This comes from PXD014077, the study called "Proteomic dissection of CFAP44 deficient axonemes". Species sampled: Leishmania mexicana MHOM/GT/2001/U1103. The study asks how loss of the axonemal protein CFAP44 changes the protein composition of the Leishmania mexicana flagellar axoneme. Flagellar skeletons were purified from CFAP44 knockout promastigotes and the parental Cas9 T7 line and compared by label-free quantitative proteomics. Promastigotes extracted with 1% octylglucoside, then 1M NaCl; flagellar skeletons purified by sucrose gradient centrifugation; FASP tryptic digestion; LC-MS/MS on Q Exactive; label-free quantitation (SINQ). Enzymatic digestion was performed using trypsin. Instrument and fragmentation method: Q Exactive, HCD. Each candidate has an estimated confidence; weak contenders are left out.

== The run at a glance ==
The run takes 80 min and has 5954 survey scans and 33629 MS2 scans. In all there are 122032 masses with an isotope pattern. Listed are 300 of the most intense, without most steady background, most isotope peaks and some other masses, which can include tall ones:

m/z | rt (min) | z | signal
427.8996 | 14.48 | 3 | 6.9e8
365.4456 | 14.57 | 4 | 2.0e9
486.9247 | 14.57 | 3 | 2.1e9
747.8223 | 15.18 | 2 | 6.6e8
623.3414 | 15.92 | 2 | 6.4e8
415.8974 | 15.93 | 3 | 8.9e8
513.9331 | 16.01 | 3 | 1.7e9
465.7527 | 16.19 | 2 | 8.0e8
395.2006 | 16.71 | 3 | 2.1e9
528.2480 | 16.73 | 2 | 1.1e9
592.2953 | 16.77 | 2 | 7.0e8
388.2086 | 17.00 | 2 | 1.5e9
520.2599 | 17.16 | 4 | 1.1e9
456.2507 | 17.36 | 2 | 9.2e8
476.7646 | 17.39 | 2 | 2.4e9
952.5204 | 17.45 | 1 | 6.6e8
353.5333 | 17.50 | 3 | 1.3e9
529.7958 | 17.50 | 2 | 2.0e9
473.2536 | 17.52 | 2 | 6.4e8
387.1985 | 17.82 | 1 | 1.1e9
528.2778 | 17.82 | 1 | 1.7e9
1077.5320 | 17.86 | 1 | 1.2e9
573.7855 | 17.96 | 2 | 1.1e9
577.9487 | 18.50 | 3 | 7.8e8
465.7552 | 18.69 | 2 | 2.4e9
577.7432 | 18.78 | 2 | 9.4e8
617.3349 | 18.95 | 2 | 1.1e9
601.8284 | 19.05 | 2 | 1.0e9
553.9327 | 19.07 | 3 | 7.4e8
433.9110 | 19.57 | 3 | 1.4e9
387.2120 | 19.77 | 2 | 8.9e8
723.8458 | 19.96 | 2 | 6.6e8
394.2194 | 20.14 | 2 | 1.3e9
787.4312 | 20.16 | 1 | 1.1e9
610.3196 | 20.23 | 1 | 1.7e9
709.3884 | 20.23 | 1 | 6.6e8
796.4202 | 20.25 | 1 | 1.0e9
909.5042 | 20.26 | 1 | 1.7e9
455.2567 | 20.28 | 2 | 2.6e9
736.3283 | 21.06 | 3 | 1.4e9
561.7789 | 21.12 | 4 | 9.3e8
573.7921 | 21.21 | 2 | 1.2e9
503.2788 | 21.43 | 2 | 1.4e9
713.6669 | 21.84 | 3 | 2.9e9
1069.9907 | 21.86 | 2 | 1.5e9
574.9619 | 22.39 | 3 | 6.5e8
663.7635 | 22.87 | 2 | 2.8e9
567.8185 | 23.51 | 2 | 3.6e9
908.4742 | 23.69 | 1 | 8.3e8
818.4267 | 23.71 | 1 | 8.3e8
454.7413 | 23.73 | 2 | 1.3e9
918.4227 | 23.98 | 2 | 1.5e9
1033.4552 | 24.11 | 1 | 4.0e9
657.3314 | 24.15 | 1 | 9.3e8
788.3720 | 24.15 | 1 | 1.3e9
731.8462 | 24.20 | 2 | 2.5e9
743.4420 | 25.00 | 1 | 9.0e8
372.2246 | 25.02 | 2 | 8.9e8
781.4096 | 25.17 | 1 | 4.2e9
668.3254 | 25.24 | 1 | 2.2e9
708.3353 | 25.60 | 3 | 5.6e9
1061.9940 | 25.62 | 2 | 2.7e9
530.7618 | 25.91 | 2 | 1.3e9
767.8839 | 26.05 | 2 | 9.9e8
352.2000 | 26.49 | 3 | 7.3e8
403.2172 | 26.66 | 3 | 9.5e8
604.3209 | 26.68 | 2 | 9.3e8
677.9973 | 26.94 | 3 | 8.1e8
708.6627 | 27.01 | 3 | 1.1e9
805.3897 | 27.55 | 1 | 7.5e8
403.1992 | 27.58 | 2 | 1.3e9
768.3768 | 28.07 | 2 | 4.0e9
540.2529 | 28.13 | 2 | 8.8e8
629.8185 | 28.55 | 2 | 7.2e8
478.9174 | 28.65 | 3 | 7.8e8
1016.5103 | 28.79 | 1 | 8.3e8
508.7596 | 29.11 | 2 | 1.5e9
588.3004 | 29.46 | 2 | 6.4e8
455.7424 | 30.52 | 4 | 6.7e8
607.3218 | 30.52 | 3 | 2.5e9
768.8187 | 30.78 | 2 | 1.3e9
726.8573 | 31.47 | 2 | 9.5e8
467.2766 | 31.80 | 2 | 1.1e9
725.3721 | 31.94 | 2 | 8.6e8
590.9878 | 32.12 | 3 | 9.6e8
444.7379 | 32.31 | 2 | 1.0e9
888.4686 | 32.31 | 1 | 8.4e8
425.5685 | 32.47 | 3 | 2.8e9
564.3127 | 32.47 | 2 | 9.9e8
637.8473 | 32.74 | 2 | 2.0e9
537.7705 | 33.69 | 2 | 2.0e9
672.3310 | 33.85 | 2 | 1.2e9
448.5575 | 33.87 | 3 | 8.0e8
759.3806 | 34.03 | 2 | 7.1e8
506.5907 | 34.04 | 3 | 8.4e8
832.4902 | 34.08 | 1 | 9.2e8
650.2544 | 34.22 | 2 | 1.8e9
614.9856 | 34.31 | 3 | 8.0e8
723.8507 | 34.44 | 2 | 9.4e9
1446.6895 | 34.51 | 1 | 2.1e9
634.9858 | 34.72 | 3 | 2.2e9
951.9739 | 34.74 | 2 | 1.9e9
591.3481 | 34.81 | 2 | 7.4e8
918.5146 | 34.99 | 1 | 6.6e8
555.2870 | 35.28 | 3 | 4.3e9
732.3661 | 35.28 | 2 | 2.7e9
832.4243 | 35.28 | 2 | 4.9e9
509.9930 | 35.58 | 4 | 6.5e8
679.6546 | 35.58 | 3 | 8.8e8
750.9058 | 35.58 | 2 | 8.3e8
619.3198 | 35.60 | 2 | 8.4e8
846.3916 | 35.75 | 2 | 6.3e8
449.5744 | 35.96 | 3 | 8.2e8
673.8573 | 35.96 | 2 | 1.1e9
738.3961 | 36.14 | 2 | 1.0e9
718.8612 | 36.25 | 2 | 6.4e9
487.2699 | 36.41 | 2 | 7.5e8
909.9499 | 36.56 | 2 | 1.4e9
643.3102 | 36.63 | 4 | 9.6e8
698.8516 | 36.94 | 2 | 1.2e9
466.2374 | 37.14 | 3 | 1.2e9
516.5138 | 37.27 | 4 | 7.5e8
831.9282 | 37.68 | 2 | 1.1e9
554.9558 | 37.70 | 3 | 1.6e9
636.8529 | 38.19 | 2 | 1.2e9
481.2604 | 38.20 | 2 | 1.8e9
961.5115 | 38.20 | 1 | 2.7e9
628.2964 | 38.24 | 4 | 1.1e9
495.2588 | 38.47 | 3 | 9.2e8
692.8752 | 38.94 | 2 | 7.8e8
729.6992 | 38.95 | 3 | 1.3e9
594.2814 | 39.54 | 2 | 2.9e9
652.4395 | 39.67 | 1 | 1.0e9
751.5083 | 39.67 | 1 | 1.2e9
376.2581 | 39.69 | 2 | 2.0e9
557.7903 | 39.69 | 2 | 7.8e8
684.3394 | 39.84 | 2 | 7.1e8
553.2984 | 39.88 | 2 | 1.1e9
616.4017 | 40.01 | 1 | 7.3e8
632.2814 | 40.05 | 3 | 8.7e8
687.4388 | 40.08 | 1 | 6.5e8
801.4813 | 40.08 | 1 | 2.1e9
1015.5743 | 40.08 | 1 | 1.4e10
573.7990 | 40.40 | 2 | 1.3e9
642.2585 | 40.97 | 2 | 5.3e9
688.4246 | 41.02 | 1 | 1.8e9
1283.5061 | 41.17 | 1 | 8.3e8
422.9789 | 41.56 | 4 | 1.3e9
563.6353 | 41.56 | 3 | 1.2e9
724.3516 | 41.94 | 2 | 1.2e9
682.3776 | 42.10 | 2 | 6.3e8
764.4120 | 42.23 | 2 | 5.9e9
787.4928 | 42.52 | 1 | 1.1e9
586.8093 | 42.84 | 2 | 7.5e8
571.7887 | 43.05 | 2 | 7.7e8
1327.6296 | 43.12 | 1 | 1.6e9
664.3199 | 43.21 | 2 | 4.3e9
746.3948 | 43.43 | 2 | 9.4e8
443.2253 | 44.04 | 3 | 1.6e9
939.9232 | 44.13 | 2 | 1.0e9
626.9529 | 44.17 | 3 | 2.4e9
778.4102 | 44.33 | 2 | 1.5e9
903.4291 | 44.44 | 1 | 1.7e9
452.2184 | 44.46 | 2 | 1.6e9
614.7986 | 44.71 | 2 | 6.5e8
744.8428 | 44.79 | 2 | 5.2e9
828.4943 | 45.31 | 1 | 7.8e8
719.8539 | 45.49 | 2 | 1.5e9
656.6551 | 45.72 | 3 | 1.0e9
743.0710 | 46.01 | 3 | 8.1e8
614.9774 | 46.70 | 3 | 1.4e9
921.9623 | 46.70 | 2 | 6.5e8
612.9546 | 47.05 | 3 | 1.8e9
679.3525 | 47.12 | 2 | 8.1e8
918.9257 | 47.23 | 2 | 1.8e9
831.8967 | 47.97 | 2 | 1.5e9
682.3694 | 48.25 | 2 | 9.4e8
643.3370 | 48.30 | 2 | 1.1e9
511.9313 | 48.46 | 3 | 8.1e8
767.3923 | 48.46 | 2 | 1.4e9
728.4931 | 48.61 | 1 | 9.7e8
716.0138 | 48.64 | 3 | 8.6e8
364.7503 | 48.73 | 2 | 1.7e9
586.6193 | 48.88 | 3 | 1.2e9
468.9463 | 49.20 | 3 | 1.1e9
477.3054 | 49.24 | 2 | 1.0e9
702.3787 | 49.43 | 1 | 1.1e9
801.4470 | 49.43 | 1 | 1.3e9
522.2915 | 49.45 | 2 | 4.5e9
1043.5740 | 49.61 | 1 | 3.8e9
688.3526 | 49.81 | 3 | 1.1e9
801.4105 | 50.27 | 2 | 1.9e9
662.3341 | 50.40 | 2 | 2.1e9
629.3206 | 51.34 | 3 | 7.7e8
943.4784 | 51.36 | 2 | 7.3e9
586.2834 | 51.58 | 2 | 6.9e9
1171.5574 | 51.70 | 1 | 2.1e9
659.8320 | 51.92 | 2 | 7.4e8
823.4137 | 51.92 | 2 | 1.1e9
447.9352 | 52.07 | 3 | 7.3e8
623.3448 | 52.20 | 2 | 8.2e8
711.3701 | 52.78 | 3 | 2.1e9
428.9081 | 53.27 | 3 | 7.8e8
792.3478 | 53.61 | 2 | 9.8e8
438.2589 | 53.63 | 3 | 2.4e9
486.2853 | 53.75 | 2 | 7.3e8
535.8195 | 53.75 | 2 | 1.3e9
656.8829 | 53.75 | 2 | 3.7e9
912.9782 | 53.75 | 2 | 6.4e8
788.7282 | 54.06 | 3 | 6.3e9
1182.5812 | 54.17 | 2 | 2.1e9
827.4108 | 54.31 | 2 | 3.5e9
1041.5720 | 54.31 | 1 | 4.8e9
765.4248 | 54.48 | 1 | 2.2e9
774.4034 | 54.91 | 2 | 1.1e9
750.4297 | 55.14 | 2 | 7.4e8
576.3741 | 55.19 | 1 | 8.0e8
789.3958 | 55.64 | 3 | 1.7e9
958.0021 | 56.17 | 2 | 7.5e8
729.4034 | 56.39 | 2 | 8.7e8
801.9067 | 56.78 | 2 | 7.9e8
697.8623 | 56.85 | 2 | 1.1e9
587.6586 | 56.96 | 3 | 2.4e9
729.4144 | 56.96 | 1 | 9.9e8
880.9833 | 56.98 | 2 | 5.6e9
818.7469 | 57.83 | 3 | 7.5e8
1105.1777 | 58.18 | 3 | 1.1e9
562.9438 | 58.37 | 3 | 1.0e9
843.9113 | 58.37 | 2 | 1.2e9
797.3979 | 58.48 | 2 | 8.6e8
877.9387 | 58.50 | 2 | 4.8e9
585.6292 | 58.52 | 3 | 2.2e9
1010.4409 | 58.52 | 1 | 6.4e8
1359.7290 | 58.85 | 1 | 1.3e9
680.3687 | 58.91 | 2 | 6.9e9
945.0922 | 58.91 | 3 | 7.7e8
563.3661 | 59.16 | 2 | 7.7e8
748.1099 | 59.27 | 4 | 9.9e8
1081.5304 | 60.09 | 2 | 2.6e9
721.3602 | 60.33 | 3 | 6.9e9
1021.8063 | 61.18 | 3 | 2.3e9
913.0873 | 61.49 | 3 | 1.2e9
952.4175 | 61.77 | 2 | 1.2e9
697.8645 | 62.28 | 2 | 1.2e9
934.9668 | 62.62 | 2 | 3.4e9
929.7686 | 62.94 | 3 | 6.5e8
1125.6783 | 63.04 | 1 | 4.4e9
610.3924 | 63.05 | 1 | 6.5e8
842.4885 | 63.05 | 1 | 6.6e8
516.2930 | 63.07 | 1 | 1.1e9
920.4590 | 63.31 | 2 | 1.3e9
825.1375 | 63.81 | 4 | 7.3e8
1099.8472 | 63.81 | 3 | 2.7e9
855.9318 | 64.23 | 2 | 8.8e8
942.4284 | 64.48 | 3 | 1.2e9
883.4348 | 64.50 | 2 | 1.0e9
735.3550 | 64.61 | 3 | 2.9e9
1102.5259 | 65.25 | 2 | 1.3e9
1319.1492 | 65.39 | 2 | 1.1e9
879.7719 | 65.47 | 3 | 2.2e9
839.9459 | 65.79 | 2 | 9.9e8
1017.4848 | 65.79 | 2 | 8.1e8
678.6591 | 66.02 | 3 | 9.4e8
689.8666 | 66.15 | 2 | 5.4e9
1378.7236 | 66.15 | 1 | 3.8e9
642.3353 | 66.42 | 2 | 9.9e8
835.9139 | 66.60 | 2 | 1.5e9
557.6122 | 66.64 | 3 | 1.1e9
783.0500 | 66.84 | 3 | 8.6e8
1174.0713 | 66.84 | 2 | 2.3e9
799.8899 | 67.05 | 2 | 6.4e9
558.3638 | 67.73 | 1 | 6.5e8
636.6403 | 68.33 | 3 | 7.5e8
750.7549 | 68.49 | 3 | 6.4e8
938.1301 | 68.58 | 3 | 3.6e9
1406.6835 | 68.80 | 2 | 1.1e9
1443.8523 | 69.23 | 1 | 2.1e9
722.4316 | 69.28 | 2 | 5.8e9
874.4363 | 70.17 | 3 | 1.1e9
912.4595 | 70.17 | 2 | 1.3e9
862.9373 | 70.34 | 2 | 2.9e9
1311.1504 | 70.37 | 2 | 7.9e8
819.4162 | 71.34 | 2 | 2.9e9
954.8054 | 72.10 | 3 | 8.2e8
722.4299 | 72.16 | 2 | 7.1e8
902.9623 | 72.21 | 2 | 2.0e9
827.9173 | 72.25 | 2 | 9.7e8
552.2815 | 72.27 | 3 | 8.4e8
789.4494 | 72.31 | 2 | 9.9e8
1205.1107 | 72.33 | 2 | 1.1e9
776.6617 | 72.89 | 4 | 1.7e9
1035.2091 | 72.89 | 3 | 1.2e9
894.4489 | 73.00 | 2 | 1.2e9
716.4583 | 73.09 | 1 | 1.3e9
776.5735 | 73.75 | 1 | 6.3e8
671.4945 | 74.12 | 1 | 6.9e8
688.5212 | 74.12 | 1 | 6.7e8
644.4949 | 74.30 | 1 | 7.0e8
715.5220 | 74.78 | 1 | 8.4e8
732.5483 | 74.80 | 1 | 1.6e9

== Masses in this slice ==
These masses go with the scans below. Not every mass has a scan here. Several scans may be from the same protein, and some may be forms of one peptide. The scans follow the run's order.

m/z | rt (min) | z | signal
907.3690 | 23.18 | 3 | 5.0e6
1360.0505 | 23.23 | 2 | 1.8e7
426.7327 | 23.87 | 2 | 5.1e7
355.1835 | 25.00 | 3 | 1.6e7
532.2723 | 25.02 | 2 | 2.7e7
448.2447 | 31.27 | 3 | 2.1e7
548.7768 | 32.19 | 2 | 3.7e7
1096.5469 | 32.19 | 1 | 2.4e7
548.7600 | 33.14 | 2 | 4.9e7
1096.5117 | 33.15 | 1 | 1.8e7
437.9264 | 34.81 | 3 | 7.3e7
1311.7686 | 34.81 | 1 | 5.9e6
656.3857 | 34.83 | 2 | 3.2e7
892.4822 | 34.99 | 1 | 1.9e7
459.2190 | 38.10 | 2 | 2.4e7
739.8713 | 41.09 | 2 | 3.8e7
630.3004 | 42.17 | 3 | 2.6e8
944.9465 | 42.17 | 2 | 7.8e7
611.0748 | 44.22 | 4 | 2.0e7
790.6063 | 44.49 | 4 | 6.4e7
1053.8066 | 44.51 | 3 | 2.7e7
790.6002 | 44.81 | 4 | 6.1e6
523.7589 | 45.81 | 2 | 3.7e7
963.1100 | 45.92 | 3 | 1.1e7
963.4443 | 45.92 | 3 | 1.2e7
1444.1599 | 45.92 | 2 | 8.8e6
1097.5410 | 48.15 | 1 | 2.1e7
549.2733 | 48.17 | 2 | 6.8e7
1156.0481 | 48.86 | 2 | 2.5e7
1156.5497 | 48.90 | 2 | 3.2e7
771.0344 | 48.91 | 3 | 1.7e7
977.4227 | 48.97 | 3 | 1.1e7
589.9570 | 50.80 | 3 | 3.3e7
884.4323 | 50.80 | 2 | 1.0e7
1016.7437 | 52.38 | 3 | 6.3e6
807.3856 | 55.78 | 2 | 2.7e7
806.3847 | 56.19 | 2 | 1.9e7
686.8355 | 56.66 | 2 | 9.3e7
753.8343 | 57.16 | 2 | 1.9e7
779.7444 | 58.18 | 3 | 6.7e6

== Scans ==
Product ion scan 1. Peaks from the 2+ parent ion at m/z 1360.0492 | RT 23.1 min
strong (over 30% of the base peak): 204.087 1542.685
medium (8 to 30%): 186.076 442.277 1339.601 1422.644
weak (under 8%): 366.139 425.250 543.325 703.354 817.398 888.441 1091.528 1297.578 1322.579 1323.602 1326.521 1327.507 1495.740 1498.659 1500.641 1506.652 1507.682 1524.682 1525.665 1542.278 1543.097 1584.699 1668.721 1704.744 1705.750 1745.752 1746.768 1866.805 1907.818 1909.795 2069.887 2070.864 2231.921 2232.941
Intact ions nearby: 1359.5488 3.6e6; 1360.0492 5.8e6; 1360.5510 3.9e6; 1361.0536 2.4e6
Ion assignments:
442.277 y4
543.325 y5 +T
703.354 y6 +C[+57.0215]
817.398 y7 +N
888.441 y8 +A
425.250 y4-NH3
186.076 HexNAc-H2O
204.087 HexNAc
366.139 HexHexNAc
1339.601 Y0
1542.685 Y1
1745.752 Y2
1907.818 Y3
2231.921 Y5
1746.768 Y2 isotope
2232.941 Y5 isotope
Call: GSSGYAN[+1378.4757]C[+57.0215]TPGLR as its M+1 isotope
Confidence: 90%

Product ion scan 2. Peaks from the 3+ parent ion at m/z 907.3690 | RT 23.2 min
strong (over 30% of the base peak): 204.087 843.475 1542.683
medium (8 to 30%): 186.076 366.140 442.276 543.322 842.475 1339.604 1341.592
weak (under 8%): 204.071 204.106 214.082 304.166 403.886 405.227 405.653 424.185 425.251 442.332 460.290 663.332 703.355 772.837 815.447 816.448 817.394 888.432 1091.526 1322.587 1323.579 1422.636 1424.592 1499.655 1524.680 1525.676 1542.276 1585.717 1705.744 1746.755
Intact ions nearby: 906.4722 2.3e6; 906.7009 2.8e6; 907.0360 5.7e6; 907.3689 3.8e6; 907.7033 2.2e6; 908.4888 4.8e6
Ion assignments:
442.276 y4
543.322 y5 +T
703.355 y6 +C[+57.0215]
817.394 y7 +N
888.432 y8 +A
425.251 y4-NH3
214.082 b3-H2O
186.076 HexNAc-H2O
204.087 HexNAc
366.140 HexHexNAc
1339.604 Y0
1542.683 Y1
Call: GSSGYAN[+1378.4757]C[+57.0215]TPGLR as its M+2 isotope
Confidence: 90%

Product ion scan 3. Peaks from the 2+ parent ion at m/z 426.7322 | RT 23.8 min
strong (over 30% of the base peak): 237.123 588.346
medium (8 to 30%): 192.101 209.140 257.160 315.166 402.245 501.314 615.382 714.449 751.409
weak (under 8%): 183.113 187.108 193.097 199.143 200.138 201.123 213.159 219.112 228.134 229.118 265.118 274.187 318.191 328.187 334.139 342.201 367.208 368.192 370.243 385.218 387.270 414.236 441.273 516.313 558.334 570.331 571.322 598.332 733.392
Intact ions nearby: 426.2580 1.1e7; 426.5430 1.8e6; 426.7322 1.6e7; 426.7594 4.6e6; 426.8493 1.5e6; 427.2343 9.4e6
Ion assignments:
274.187 y2 +VR
402.245 y3 +Q
501.314 y4 +V
588.346 y5 +S
751.409 y6 +Y
265.118 b2 +TY
257.160 y2-NH3
385.218 y3-NH3
570.331 y5-H2O
571.322 y5-NH3
733.392 y6-H2O
334.139 b3-H2O
237.123 a2
187.108 int. SV
200.138 int. VQ-CO
228.134 int. VQ
315.166 int. SVQ
414.236 int. SVQV
Call: TYSVQVR
Confidence: 99%

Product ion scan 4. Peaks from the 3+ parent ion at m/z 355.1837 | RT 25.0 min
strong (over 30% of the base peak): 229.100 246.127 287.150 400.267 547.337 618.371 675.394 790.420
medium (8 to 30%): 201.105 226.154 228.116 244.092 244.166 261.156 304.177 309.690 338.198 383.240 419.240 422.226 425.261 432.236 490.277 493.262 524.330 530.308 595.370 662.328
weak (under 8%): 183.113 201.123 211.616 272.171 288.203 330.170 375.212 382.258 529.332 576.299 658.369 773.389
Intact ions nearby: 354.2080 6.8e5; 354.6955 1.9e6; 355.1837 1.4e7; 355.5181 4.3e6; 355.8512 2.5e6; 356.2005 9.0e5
Ion assignments:
244.166 y2 +PK
400.267 y3 +R
547.337 y4 +F
618.371 y5 +A
309.690 y5++
675.394 y6 +G
338.198 y6++
790.420 y7 +D
226.154 y2-H2O
382.258 y3-H2O
383.240 y3-NH3
530.308 y4-NH3
658.369 y6-NH3
773.389 y7-NH3
246.127 a2
244.092 int. DGA
304.177 int. FR
375.212 int. AFR
432.236 int. GAFR
Call: C[+57.0215]IDGAFRPK
Confidence: 99%

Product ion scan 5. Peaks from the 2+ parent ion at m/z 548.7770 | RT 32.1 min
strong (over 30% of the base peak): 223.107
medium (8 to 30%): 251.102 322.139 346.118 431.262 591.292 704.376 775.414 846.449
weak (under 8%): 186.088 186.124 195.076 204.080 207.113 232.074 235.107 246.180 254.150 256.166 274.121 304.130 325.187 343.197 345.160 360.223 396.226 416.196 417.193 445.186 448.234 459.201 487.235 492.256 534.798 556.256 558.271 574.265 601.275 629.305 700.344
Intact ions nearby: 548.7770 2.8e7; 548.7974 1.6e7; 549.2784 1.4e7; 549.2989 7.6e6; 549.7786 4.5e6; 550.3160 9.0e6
Ion assignments:
246.180 y2 +VK
360.223 y3 +N
431.262 y4 +A
591.292 y5 +C[+57.0215]
704.376 y6 +L
775.414 y7 +A
846.449 y8 +A
251.102 b2 +SY
322.139 b3 +A
343.197 y3-NH3
574.265 y5-NH3
304.130 b3-H2O
223.107 a2
186.088 int. AN
204.080 int. C[+57.0215]A-CO
207.113 int. YA-CO
232.074 int. C[+57.0215]A
235.107 int. YA
256.166 int. AAL
274.121 int. LC[+57.0215]
345.160 int. ALC[+57.0215]
346.118 int. C[+57.0215]AN
416.196 int. AALC[+57.0215]
445.186 int. C[+57.0215]ANV
459.201 int. LC[+57.0215]AN
Call: SYAALC[+57.0215]ANVK
Confidence: 99%

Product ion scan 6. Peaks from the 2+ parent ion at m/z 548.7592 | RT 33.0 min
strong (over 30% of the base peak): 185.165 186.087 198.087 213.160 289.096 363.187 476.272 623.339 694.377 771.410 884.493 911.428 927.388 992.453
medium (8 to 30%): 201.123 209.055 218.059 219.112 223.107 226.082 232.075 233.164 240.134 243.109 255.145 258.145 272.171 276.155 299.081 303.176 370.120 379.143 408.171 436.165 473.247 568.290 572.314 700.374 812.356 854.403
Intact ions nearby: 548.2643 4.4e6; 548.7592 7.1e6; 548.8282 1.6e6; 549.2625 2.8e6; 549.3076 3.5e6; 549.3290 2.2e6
Ion assignments:
276.155 y2 +EK
363.187 y3 +S
476.272 y4 +L
623.339 y5 +F
694.377 y6 +A
854.403 y7 +C[+57.0215]
911.428 y8 +G
186.087 b2 +NA
243.109 b3 +G
258.145 y2-H2O
226.082 b3-NH3
289.096 int. AGC[+57.0215]
379.143 int. C[+57.0215]AF
436.165 int. GC[+57.0215]AF
Call: NAGC[+57.0215]AFLSEK
Confidence: 99%

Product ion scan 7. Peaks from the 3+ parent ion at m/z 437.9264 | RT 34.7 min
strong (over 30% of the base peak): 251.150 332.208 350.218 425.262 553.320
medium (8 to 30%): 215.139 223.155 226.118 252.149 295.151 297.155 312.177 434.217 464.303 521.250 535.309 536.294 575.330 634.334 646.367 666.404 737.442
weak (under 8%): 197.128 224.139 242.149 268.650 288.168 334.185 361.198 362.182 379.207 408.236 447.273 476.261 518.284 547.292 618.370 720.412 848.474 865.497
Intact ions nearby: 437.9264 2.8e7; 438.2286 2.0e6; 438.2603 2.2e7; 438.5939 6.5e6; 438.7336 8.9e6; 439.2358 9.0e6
Ion assignments:
312.177 y2 +HR
425.262 y3 +L
553.320 y4 +Q
666.404 y5 +L
737.442 y6 +A
865.497 y7 +Q
251.150 b2 +HL
350.218 b3 +V
447.273 b4 +P
224.139 b4++
575.330 b5 +Q
288.168 b5++
646.367 b6 +A
295.151 y2-NH3
408.236 y3-NH3
535.309 y4-H2O
536.294 y4-NH3
268.650 y4-NH3++
720.412 y6-NH3
848.474 y7-NH3
332.208 b3-H2O
223.155 a2
618.370 a6
197.128 int. VP
226.118 int. PQ
242.149 int. LQ
297.155 int. PQA
379.207 int. QLH
Call: HLVPQALQLHR
Confidence: 99%

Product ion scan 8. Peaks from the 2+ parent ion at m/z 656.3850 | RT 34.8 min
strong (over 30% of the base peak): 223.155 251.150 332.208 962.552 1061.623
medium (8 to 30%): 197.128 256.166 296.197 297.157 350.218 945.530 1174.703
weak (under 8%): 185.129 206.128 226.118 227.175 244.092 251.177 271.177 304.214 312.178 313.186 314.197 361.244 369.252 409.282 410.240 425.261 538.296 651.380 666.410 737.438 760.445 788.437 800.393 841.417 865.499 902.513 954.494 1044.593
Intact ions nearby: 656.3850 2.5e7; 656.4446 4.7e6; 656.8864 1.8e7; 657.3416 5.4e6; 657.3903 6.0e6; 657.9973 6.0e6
The same neutral mass as scan 7, in a different charge state and at about the same time. The peaks in common include that scan's b2, b3, y2, y3, y5, y6 and y7.
Ion assignments:
312.178 y2 +HR
425.261 y3 +L
666.410 y5 +LQ
737.438 y6 +A
865.499 y7 +Q
962.552 y8 +P
1061.623 y9 +V
1174.703 y10 +L
251.150 b2 +HL
350.218 b3 +V
945.530 y8-NH3
1044.593 y9-NH3
332.208 b3-H2O
223.155 a2
185.129 int. AL
197.128 int. VP
226.118 int. PQ
297.157 int. PQA
313.186 int. QAL
410.240 int. PQAL
538.296 int. PQALQ
651.380 int. PQALQL
Call: HLVPQALQLHR
Confidence: 99%

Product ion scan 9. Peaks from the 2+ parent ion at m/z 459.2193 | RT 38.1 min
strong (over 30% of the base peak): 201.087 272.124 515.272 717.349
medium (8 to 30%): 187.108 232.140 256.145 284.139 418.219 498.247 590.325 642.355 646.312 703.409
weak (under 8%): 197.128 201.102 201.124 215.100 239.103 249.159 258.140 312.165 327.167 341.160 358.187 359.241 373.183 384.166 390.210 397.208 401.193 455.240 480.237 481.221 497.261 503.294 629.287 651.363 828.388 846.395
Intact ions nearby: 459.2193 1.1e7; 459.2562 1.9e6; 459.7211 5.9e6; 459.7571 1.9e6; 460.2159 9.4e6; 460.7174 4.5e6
Ion assignments:
232.140 y2 +GR
418.219 y3 +W
515.272 y4 +P
258.140 y4++
646.312 y5 +M
717.349 y6 +A
846.395 y7 +E
201.087 b2 +AE
272.124 b3 +A
401.193 y3-NH3
497.261 y4-H2O
498.247 y4-NH3
629.287 y5-NH3
828.388 y7-H2O
256.145 int. PW-CO
284.139 int. PW
341.160 int. PWG
Call: AEAMPWGR
Confidence: 99%

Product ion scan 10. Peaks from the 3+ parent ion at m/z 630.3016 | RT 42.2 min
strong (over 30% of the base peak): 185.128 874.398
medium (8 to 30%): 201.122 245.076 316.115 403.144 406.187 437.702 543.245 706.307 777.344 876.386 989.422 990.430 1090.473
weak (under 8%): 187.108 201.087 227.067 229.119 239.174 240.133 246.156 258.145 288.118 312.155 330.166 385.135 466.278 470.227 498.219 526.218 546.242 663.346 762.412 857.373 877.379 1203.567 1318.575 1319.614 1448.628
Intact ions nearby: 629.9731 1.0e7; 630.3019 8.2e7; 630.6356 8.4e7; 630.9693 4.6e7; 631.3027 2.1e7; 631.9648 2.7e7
Ion assignments:
246.156 y2 +AR
406.187 y3 +C[+57.0215]
543.245 y4 +H
706.307 y5 +Y
777.344 y6 +A
874.398 y7 +P
437.702 y7++
989.422 y8 +D
1090.473 y9 +T
1203.567 y10 +L
1318.575 y11 +D
185.128 b2 +IA
526.218 y4-NH3
857.373 y7-NH3
187.108 int. VS
201.087 int. AE
201.122 int. DL-CO
227.067 int. ED-H2O
229.119 int. DL
240.133 int. AVS-H2O
245.076 int. ED
258.145 int. AVS
288.118 int. SAE
312.155 int. DLT-H2O
316.115 int. AED
330.166 int. DLT
403.144 int. SAED
990.430 y8 isotope
Call: IAVSAEDLTDPAYHC[+57.0215]AR
Confidence: 99%

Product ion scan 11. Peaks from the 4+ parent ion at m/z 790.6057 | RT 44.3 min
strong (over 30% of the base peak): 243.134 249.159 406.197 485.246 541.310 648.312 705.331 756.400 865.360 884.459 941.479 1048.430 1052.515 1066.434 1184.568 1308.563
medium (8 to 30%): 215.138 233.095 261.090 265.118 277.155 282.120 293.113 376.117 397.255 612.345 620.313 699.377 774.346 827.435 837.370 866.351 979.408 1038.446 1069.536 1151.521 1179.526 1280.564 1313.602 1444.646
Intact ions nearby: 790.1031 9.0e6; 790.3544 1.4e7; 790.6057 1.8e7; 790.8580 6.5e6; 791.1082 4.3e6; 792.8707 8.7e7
Ion assignments:
397.255 y3 +HIK
541.310 y5 +GS
612.345 y6 +A
699.377 y7 +S
756.400 y8 +G
827.435 y9 +A
884.459 y10 +G
941.479 y11 +G
1069.536 y12 +Q
1184.568 y13 +D
1313.602 y14 +E
1444.646 y15 +M
837.370 y24+++
485.246 b4
648.312 b5 +Y
705.331 b6 +G
865.360 b7 +C[+57.0215]
979.408 b8 +N
1066.434 b9 +S
1179.526 b10 +L
1308.563 b11 +E
1052.515 y12-NH3
1048.430 b9-H2O
620.313 a5
1038.446 a9
1151.521 a10
1280.564 a11
215.138 int. LE-CO
233.095 int. EM-CO
243.134 int. LE
249.159 int. YL-CO
261.090 int. EM
265.118 int. EY-CO
277.155 int. YL
282.120 int. GSH
293.113 int. EY
376.117 int. MED
406.197 int. LEY
Call: AREQYGC[+57.0215]NSLEYLEMEDQGGAGSAGSHIK as its M+2 isotope
Confidence: 98%

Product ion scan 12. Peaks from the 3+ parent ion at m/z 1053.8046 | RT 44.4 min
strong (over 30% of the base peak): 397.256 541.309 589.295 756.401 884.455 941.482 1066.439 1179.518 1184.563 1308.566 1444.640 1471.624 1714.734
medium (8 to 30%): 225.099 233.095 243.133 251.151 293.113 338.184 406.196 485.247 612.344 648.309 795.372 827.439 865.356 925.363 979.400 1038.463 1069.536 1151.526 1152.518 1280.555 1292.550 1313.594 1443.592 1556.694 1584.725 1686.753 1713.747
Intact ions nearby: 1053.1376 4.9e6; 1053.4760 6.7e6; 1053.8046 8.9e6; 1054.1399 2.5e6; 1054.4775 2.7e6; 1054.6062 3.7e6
Ion assignments:
397.256 y3 +HIK
541.309 y5 +GS
612.344 y6 +A
756.401 y8 +GS
827.439 y9 +A
884.455 y10 +G
941.482 y11 +G
1069.536 y12 +Q
1184.563 y13 +D
1313.594 y14 +E
1444.640 y15 +M
1686.753 y17 +LE
485.247 b4
648.309 b5 +Y
865.356 b7 +GC[+57.0215]
979.400 b8 +N
1066.439 b9 +S
1179.518 b10 +L
1308.566 b11 +E
1471.624 b12 +Y
1584.725 b13 +L
1713.747 b14 +E
1151.526 a10
225.099 int. SH
243.133 int. LE
251.151 int. HI
293.113 int. EY
338.184 int. SHI
406.196 int. LEY
Call: AREQYGC[+57.0215]NSLEYLEMEDQGGAGSAGSHIK as its M+2 isotope
Confidence: 99%

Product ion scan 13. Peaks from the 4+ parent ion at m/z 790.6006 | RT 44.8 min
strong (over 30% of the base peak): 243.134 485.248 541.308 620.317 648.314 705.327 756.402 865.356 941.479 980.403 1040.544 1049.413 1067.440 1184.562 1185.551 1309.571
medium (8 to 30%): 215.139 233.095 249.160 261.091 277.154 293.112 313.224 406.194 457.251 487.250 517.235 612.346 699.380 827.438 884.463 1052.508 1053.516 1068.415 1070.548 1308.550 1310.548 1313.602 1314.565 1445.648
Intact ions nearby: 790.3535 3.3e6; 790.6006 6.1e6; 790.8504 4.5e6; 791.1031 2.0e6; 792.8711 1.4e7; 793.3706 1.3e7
Ion assignments:
541.308 y5
612.346 y6 +A
699.380 y7 +S
756.402 y8 +G
827.438 y9 +A
884.463 y10 +G
941.479 y11 +G
1184.562 y13 +DQ
1313.602 y14 +E
485.248 b4
648.314 b5 +Y
705.327 b6 +G
865.356 b7 +C[+57.0215]
980.403 b8 +N[+0.9840]
1067.440 b9 +S
1309.571 b11 +LE
1052.508 y12-NH3
1049.413 b9-H2O
457.251 a4
620.317 a5
215.139 int. LE-CO
233.095 int. EM-CO
243.134 int. LE
249.160 int. YL-CO
261.091 int. EM
277.154 int. YL
293.112 int. EY
1053.516 y12-NH3 isotope
Call: AREQYGC[+57.0215]N[+0.9840]SLEYLEMEDQGGAGSAGSHIK as its M+1 isotope
Confidence: 80%
Runners-up: AREQYGC[+57.0215]NSLEYLEMEDQGGAGSAGSHIK as its M+2 isotope 5%

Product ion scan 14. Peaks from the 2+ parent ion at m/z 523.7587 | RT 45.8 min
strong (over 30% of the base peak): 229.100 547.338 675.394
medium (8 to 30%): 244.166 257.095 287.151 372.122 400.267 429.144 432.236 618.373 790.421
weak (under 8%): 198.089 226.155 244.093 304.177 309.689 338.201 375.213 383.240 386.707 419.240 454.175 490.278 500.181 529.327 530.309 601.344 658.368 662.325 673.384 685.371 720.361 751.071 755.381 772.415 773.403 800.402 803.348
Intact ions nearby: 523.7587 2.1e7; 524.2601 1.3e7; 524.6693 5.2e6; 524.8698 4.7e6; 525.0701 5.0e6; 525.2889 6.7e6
Against scan 4, this peptide measures about 17.03 Da lighter. The peaks in common include scan 4's y2, y3, y4, y5, y5++, y6, y6++ and y7.
Ion assignments:
244.166 y2 +PK
400.267 y3 +R
547.338 y4 +F
618.373 y5 +A
309.689 y5++
675.394 y6 +G
338.201 y6++
790.421 y7 +D
257.095 b2 +C[+39.9949]I
372.122 b3 +D
429.144 b4 +G
500.181 b5 +A
803.348 b7 +FR
226.155 y2-H2O
383.240 y3-NH3
529.327 y4-H2O
530.309 y4-NH3
601.344 y5-NH3
658.368 y6-NH3
772.415 y7-H2O
386.707 y7-H2O++
229.100 a2
244.093 int. DGA
304.177 int. FR
375.213 int. AFR
432.236 int. GAFR
Call: C[+39.9949]IDGAFRPK
Confidence: 75%

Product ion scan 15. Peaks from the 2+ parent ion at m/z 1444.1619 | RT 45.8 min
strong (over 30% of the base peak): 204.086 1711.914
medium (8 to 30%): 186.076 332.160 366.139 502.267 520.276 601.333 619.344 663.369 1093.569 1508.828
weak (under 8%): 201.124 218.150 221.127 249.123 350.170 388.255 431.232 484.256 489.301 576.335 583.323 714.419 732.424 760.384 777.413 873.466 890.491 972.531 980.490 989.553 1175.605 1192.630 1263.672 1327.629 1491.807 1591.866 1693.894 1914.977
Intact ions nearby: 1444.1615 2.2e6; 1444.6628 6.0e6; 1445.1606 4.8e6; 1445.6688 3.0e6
Ion assignments:
218.150 y2 +AK
388.255 y4 +AV
489.301 y5 +T
576.335 y6 +S
663.369 y7 +S
777.413 y8 +N
890.491 y9 +I
989.553 y10 +V
249.123 b2 +TF
350.170 b3 +T
520.276 b5 +VA
619.344 b6 +V
732.424 b7 +I
1192.630 b12
201.124 y2-NH3
760.384 y8-NH3
873.466 y9-NH3
972.531 y10-NH3
332.160 b3-H2O
431.232 b4-H2O
502.267 b5-H2O
601.333 b6-H2O
714.419 b7-H2O
1175.605 b12-NH3
221.127 a2
186.076 HexNAc-H2O
204.086 HexNAc
366.139 HexHexNAc
1508.828 Y0
1711.914 Y1
1914.977 Y2
Call: TFTVAVIN[+1378.4757]SSTAVAK
Confidence: 90%

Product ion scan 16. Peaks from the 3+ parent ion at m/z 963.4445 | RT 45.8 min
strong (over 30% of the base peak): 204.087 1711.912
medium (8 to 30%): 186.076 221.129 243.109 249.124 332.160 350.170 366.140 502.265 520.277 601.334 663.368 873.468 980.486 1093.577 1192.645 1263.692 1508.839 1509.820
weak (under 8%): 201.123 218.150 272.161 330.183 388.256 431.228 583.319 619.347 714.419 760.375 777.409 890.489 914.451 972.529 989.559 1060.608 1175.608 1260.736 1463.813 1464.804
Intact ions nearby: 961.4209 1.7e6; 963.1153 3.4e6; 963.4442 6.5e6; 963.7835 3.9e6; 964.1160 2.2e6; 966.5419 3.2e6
Ion assignments:
218.150 y2 +AK
388.256 y4 +AV
663.368 y7 +SST
777.409 y8 +N
890.489 y9 +I
989.559 y10 +V
1060.608 y11 +A
1260.736 y13 +TV
249.124 b2 +TF
350.170 b3 +T
520.277 b5 +VA
619.347 b6 +V
201.123 y2-NH3
760.375 y8-NH3
873.468 y9-NH3
972.529 y10-NH3
332.160 b3-H2O
431.228 b4-H2O
502.265 b5-H2O
601.334 b6-H2O
714.419 b7-H2O
1175.608 b12-NH3
221.129 a2
186.076 HexNAc-H2O
204.087 HexNAc
366.140 HexHexNAc
1508.839 Y0
1711.912 Y1
272.161 int. TVA
Call: TFTVAVIN[+1378.4757]SSTAVAK as its M+1 isotope
Confidence: 90%

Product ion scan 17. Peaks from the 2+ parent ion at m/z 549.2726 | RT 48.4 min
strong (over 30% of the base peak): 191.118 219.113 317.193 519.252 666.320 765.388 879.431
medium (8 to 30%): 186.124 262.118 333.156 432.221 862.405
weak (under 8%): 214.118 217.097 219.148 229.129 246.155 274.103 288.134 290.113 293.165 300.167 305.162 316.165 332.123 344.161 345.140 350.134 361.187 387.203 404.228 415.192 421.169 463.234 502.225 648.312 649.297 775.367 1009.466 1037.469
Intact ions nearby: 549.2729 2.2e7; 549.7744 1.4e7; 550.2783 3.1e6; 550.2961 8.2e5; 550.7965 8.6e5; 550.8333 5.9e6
Ion assignments:
246.155 y2 +AR
317.193 y3 +A
519.252 y5 +SD
765.388 y7 +VF
879.431 y8 +N
219.113 b2 +AF
333.156 b3 +N
432.221 b4 +V
666.320 b6 +FS
229.129 y2-NH3
300.167 y3-NH3
502.225 y5-NH3
862.405 y8-NH3
1009.466 y9-NH3
648.312 b6-H2O
649.297 b6-NH3
191.118 a2
305.162 a3
404.228 a4
186.124 int. NV-CO
214.118 int. NV
262.118 int. FN
274.103 int. SDA
332.123 int. FSD-H2O
345.140 int. SDAA
350.134 int. FSD
361.187 int. FNV
421.169 int. FSDA
Call: AFNVFSDAAR
Confidence: 99%

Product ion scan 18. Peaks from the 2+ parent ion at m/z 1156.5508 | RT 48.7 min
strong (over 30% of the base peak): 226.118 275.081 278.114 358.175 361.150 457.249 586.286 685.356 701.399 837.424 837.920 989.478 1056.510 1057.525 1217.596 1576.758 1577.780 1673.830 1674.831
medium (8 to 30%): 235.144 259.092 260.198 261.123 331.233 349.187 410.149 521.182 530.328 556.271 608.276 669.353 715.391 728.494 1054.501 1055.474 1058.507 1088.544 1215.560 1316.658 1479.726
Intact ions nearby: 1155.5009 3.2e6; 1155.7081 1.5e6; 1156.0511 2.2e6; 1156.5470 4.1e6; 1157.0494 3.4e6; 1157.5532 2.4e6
Ion assignments:
260.198 y2 +IK
331.233 y3 +A
530.328 y5 +AQ
701.399 y7 +GN
989.478 y9 +C[+57.0215]Q
1088.544 y10 +V
1217.596 y11 +E
1316.658 y12 +V
1479.726 y13 +Y
1576.758 y14 +P
1673.830 y15 +P
837.424 y15++
278.114 b3 +GGY
358.175 int. PPY
586.286 int. PPYVE
685.356 int. PPYVEV
837.920 y15++ isotope
1674.831 y15 isotope
Call: GGYVTC[+57.0215]PPYVEVC[+57.0215]QGNAQAIK as its M+1 isotope
Confidence: 99%

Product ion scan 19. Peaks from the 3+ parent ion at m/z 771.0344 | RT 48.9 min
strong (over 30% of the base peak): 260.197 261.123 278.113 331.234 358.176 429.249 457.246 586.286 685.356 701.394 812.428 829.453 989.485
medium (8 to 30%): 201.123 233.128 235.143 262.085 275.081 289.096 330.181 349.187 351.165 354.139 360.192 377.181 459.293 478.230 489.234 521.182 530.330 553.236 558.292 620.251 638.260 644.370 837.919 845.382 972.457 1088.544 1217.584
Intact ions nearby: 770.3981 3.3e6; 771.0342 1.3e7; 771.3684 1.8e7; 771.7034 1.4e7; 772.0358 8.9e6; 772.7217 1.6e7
Ion assignments:
260.197 y2 +IK
331.234 y3 +A
459.293 y4 +Q
530.330 y5 +A
644.370 y6 +N
701.394 y7 +G
829.453 y8 +Q
989.485 y9 +C[+57.0215]
1088.544 y10 +V
1217.584 y11 +E
278.113 b3 +GGY
377.181 b4 +V
478.230 b5 +T
638.260 b6 +C[+57.0215]
812.428 y8-NH3
972.457 y9-NH3
620.251 b6-H2O
349.187 a4
201.123 int. VT
233.128 int. PY-CO
261.123 int. PY
262.085 int. TC[+57.0215]
289.096 int. C[+57.0215]Q
358.176 int. PPY
360.192 int. PYV
457.246 int. PPYV
489.234 int. PYVE
586.286 int. PPYVE
685.356 int. PPYVEV
Call: GGYVTC[+57.0215]PPYVEVC[+57.0215]QGNAQAIK
Confidence: 99%

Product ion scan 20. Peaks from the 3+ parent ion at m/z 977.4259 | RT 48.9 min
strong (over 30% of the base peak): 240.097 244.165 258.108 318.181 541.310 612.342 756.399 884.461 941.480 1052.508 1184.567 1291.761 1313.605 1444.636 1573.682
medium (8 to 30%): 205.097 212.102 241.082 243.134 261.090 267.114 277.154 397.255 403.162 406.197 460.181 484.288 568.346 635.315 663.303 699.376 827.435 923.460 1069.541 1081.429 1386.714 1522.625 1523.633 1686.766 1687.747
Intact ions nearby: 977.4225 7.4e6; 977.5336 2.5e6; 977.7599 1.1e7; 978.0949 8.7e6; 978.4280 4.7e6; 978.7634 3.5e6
Ion assignments:
397.255 y3 +HIK
484.288 y4 +S
541.310 y5 +G
612.342 y6 +A
699.376 y7 +S
756.399 y8 +G
827.435 y9 +A
884.461 y10 +G
941.480 y11 +G
1069.541 y12 +Q
1184.567 y13 +D
1313.605 y14 +E
1444.636 y15 +M
1573.682 y16 +E
1686.766 y17 +L
258.108 b2 +EQ
1081.429 b9
923.460 y11-H2O
1052.508 y12-NH3
240.097 b2-H2O
241.082 b2-NH3
403.162 b3-H2O
460.181 b4-H2O
243.134 int. LE
261.090 int. EM
277.154 int. YL
406.197 int. LEY
Call: EQYGC[+57.0215]NSLEYLEMEDQGGAGSAGSHIK
Confidence: 99%

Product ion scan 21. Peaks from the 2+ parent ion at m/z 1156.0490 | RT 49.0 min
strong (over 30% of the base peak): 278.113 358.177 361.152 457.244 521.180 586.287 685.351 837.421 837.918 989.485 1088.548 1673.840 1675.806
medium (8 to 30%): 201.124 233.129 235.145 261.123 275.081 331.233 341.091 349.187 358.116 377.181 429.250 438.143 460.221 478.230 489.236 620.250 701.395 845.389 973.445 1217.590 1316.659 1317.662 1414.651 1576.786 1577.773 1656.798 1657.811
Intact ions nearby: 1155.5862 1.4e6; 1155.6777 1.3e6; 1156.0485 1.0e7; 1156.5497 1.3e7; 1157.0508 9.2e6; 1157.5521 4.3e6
The same neutral mass as scan 19, in a different charge state and at about the same time. Recurring here: scan 19's b3, b4, b5, y3, y7, y9, y10 and y11.
Ion assignments:
331.233 y3 +AIK
701.395 y7
989.485 y9 +C[+57.0215]Q
1088.548 y10 +V
1217.590 y11 +E
1316.659 y12 +V
1576.786 y14 +PY
1673.840 y15 +P
837.421 y15++
278.113 b3 +GGY
377.181 b4 +V
478.230 b5 +T
1656.798 y15-NH3
460.221 b5-H2O
620.250 b6-H2O
349.187 a4
201.124 int. VT
233.129 int. PY-CO
261.123 int. PY
358.177 int. PPY
361.152 int. VTC[+57.0215]
457.244 int. PPYV
489.236 int. PYVE
586.287 int. PPYVE
685.351 int. PPYVEV
837.918 y15++ isotope
1317.662 y12 isotope
1657.811 y15-NH3 isotope
Call: GGYVTC[+57.0215]PPYVEVC[+57.0215]QGNAQAIK
Confidence: 99%

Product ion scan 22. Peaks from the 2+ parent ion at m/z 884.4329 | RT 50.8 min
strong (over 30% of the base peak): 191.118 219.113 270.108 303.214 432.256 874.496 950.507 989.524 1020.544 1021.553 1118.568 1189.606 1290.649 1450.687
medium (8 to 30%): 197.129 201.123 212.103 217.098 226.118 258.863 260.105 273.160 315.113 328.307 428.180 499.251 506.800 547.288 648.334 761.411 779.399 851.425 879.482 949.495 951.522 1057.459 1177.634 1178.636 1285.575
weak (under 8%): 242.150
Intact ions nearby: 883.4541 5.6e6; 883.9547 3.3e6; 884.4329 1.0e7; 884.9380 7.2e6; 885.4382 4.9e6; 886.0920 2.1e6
Ion assignments:
303.214 y2 +KR
432.256 y3 +E
547.288 y4 +D
648.334 y5 +T
761.411 y6 +L
874.496 y7 +I
989.524 y8 +D
1118.568 y9 +E
1189.606 y10 +A
1290.649 y11 +T
1450.687 y12 +C[+57.0215]
219.113 b2 +FA
191.118 a2
260.105 int. VC[+57.0215]
Call: FAVC[+57.0215]TAEDILTDEKR
Confidence: 99%

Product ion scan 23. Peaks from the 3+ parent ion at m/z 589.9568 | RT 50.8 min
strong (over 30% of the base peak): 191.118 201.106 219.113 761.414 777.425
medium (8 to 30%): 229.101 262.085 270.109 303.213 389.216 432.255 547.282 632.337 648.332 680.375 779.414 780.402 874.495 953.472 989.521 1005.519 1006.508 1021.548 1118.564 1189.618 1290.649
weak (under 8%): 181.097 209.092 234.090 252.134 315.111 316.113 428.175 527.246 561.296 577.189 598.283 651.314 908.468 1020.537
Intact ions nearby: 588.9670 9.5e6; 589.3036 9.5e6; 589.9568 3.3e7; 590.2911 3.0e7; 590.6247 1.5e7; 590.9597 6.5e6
Same neutral mass as scan 22, in a different charge state and at about the same time. Recurring here: that scan's y4, y5, y6, y7, y8, y9, y10 and y11.
Ion assignments:
303.213 y2 +KR
432.255 y3 +E
547.282 y4 +D
648.332 y5 +T
761.414 y6 +L
874.495 y7 +I
989.521 y8 +D
1118.564 y9 +E
1189.618 y10 +A
1290.649 y11 +T
219.113 b2 +FA
201.106 b2-H2O
191.118 a2
234.090 int. C[+57.0215]T-CO
262.085 int. C[+57.0215]T
316.113 int. AED
Call: FAVC[+57.0215]TAEDILTDEKR
Confidence: 99%

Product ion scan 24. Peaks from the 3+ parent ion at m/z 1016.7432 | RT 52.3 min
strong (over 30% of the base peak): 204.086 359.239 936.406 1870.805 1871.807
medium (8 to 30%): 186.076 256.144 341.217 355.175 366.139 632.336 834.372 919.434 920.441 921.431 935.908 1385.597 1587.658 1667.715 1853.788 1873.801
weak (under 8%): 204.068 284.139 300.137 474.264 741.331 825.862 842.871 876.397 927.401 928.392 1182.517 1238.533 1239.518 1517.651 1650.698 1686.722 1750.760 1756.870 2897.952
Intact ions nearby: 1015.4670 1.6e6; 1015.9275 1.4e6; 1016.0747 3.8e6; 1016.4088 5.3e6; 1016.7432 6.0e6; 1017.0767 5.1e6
Ion assignments:
359.239 y3 +AIR
474.264 y4 +D
632.336 y6 +SA
1182.517 y10
741.331 y13++ +PAM
284.139 b2 +WP
355.175 b3 +A
256.144 a2
186.076 HexNAc-H2O
204.086 HexNAc
366.139 HexHexNAc
834.372 Y0++
935.908 Y1++
1667.715 Y0
1870.805 Y1
300.137 int. PAM
936.406 Y1++ isotope
1871.807 Y1 isotope
Call: WPAMFC[+57.0215]N[+1378.4757]ESADAIR as its M+2 isotope
Confidence: 90%

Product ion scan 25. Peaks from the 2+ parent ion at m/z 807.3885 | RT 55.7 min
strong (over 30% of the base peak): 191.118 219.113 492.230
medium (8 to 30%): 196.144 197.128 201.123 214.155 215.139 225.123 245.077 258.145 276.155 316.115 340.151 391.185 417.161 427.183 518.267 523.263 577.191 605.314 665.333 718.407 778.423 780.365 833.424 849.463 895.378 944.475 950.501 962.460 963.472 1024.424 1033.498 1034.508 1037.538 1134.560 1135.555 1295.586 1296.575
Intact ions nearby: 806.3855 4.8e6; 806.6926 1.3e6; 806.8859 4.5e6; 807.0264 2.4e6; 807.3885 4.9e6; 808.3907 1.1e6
Ion assignments:
276.155 y2 +EK
391.185 y3 +D
492.230 y4 +T
605.314 y5 +L
718.407 y6 +I
833.424 y7 +D
962.460 y8 +E
1033.498 y9 +A
1134.560 y10 +T
219.113 b2 +FA
258.145 y2-H2O
944.475 y8-H2O
191.118 a2
197.128 int. LT-H2O
215.139 int. LT
245.077 int. ED
316.115 int. AED
417.161 int. TAED
963.472 y8 isotope
1034.508 y9 isotope
1135.555 y10 isotope
Call: FAVC[+57.0215]TAEDILTDEK as its M+2 isotope
Confidence: 99%

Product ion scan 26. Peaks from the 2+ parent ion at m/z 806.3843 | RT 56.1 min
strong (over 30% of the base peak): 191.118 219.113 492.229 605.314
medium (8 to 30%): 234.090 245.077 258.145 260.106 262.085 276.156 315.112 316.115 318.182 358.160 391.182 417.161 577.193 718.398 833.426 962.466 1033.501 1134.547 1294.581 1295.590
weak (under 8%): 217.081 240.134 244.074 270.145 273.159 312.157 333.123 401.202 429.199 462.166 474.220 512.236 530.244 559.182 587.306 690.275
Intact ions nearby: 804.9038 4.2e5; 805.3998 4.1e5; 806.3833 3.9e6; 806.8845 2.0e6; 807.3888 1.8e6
Against scan 23, this peptide measures about 156.09 Da lighter. Shared peaks include scan 23's b2. Moved by the same mass: scan 23's y3 to 276.156 (y2 here), y4 to 391.182 (y3 here), y5 to 492.229 (y4 here), y6 to 605.314 (y5 here), y7 to 718.398 (y6 here).
Ion assignments:
276.156 y2 +EK
391.182 y3 +D
492.229 y4 +T
605.314 y5 +L
718.398 y6 +I
833.426 y7 +D
962.466 y8 +E
1033.501 y9 +A
1134.547 y10 +T
1294.581 y11 +C[+57.0215]
219.113 b2 +FA
318.182 b3 +V
258.145 y2-H2O
474.220 y4-H2O
587.306 y5-H2O
191.118 a2
217.081 int. TD
234.090 int. C[+57.0215]T-CO
244.074 int. C[+57.0215]T-H2O
245.077 int. ED
260.106 int. VC[+57.0215]
262.085 int. C[+57.0215]T
315.112 int. C[+57.0215]TA-H2O
316.115 int. AED
333.123 int. C[+57.0215]TA
358.160 int. EDI
417.161 int. TAED
429.199 int. AEDI
462.166 int. C[+57.0215]TAE
1295.590 y11 isotope
Call: FAVC[+57.0215]TAEDILTDEK
Confidence: 99%

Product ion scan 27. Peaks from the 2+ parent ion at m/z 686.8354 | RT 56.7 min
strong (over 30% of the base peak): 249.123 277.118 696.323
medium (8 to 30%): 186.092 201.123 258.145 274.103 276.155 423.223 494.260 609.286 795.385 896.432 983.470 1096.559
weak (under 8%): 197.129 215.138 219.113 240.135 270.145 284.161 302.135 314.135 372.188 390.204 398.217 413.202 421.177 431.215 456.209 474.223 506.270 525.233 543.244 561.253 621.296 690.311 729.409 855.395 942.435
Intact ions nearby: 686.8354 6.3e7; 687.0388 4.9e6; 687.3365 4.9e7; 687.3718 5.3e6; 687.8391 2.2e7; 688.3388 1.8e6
Ion assignments:
276.155 y2 +EK
423.223 y3 +F
494.260 y4 +A
609.286 y5 +D
696.323 y6 +S
795.385 y7 +V
896.432 y8 +T
983.470 y9 +S
1096.559 y10 +L
277.118 b2 +FE
390.204 b3 +L
258.145 y2-H2O
372.188 b3-H2O
249.123 a2
201.123 int. LS
219.113 int. AF
274.103 int. SDA
302.135 int. VSD
431.215 int. ELST
Call: FELSTVSDAFEK
Confidence: 99%

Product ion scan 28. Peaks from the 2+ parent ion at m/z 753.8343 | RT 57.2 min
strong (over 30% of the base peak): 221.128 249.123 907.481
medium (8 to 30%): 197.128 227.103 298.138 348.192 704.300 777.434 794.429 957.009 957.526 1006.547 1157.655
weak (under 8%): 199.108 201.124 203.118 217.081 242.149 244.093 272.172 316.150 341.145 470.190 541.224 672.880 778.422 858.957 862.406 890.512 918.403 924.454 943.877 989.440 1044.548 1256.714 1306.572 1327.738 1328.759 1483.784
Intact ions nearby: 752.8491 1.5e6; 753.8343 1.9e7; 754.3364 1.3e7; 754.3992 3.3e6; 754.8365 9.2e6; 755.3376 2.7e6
Ion assignments:
918.403 y7
989.440 y8 +A
201.124 b2 +VT
316.150 b3 +D
704.300 b7
298.138 b3-H2O
Call: VTDMAADVC[+57.0215]SYFK
Confidence: 90%

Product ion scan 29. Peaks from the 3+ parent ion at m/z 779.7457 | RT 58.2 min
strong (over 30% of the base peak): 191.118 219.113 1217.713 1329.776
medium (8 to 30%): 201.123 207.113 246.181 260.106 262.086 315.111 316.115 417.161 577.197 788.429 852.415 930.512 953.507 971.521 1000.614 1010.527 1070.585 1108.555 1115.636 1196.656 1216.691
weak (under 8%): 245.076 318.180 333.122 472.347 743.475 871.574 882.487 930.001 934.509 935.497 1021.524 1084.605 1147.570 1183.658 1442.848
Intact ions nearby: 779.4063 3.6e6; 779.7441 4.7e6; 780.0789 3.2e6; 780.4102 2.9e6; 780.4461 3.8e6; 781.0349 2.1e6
Ion assignments:
246.181 y2 +VK
472.347 y4 +IL
743.475 y6 +RD
871.574 y7 +K
1000.614 y8 +E
1115.636 y9 +D
1216.691 y10 +T
1329.776 y11 +L
1442.848 y12 +I
930.001 y16++
219.113 b2 +FA
318.180 b3 +V
191.118 a2
245.076 int. ED
260.106 int. VC[+57.0215]
262.086 int. C[+57.0215]T
315.111 int. C[+57.0215]TA-H2O
316.115 int. AED
333.122 int. C[+57.0215]TA
417.161 int. TAED
Call: FAVC[+57.0215]TAEDILTDEKRDILVK as its M+1 isotope
Confidence: 99%

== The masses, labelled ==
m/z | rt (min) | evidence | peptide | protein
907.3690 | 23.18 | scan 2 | GSSGYAN[+1378.4757]C[+57.0215]TPGLR as its M+2 isotope | Leishmanolysin (E9AN57)
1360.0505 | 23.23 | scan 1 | GSSGYAN[+1378.4757]C[+57.0215]TPGLR as its M+1 isotope | Leishmanolysin (E9AN57)
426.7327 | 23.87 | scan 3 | TYSVQVR | Leishmanolysin (E9AN57)
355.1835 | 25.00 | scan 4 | C[+57.0215]IDGAFRPK | Leishmanolysin (E9AN57)
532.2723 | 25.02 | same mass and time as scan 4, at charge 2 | C[+57.0215]IDGAFRPK | Leishmanolysin (E9AN57)
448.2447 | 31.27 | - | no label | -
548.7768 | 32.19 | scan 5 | SYAALC[+57.0215]ANVK | Leishmanolysin (E9AN57)
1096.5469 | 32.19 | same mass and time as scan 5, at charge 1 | SYAALC[+57.0215]ANVK | Leishmanolysin (E9AN57)
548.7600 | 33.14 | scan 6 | NAGC[+57.0215]AFLSEK | Leishmanolysin (E9AN57)
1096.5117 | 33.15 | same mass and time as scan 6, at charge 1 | NAGC[+57.0215]AFLSEK | Leishmanolysin (E9AN57)
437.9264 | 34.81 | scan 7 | HLVPQALQLHR | Leishmanolysin (E9AN57)
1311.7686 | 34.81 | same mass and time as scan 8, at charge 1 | HLVPQALQLHR | Leishmanolysin (E9AN57)
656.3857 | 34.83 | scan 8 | HLVPQALQLHR | Leishmanolysin (E9AN57)
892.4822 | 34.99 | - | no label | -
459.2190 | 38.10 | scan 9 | AEAMPWGR | Leishmanolysin (E9AN57)
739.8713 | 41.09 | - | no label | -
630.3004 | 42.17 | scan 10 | IAVSAEDLTDPAYHC[+57.0215]AR | Leishmanolysin (E9AN57)
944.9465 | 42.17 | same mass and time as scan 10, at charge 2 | IAVSAEDLTDPAYHC[+57.0215]AR | Leishmanolysin (E9AN57)
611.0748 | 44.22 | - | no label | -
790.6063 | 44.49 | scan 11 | AREQYGC[+57.0215]NSLEYLEMEDQGGAGSAGSHIK as its M+2 isotope | Leishmanolysin (E9AN57)
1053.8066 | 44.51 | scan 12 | AREQYGC[+57.0215]NSLEYLEMEDQGGAGSAGSHIK as its M+2 isotope | Leishmanolysin (E9AN57)
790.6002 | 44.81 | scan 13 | AREQYGC[+57.0215]N[+0.9840]SLEYLEMEDQGGAGSAGSHIK as its M+1 isotope (uncertain) | Leishmanolysin (E9AN57)
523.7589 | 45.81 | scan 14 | C[+39.9949]IDGAFRPK (uncertain) | Leishmanolysin (E9AN57), if the peptide is right
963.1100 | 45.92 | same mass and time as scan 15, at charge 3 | TFTVAVIN[+1378.4757]SSTAVAK | Leishmanolysin (E9AN57)
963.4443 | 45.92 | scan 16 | TFTVAVIN[+1378.4757]SSTAVAK as its M+1 isotope | Leishmanolysin (E9AN57)
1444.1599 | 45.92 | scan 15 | TFTVAVIN[+1378.4757]SSTAVAK | Leishmanolysin (E9AN57)
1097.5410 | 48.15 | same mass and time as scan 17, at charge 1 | AFNVFSDAAR | Leishmanolysin (E9AN57)
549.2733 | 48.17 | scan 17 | AFNVFSDAAR | Leishmanolysin (E9AN57)
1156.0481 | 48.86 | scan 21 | GGYVTC[+57.0215]PPYVEVC[+57.0215]QGNAQAIK | Leishmanolysin (E9AN57)
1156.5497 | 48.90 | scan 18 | GGYVTC[+57.0215]PPYVEVC[+57.0215]QGNAQAIK as its M+1 isotope | Leishmanolysin (E9AN57)
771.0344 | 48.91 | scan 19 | GGYVTC[+57.0215]PPYVEVC[+57.0215]QGNAQAIK | Leishmanolysin (E9AN57)
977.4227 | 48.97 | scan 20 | EQYGC[+57.0215]NSLEYLEMEDQGGAGSAGSHIK | Leishmanolysin (E9AN57)
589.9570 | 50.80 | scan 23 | FAVC[+57.0215]TAEDILTDEKR | Leishmanolysin (E9AN57)
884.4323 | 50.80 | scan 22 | FAVC[+57.0215]TAEDILTDEKR | Leishmanolysin (E9AN57)
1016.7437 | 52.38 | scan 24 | WPAMFC[+57.0215]N[+1378.4757]ESADAIR as its M+2 isotope | Leishmanolysin (E9AN57)
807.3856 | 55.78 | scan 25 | FAVC[+57.0215]TAEDILTDEK as its M+2 isotope | Leishmanolysin (E9AN57)
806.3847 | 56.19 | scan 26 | FAVC[+57.0215]TAEDILTDEK | Leishmanolysin (E9AN57)
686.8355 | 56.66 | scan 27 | FELSTVSDAFEK | Leishmanolysin (E9AN57)
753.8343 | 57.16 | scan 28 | VTDMAADVC[+57.0215]SYFK | Leishmanolysin (E9AN57)
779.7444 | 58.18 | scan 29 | FAVC[+57.0215]TAEDILTDEKRDILVK as its M+1 isotope | Leishmanolysin (E9AN57)

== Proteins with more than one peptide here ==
- Scans 1, 2, 3, 4, 5, 6, 7, 8, 9, 10, 11, 12, 13, 15, 16, 17, 18, 19, 20, 21, 22, 23, 24, 25, 26, 27, 28 and 29: 19 peptides of Leishmanolysin (LMXM_10_0470, E9AN57). These scans cover residues 111-127, 139-169, 183-195, 293-336, 375-392, 401-414, 479-497, 505-514 and 521-573 of its 602 residues. Scan 14 may belong here too.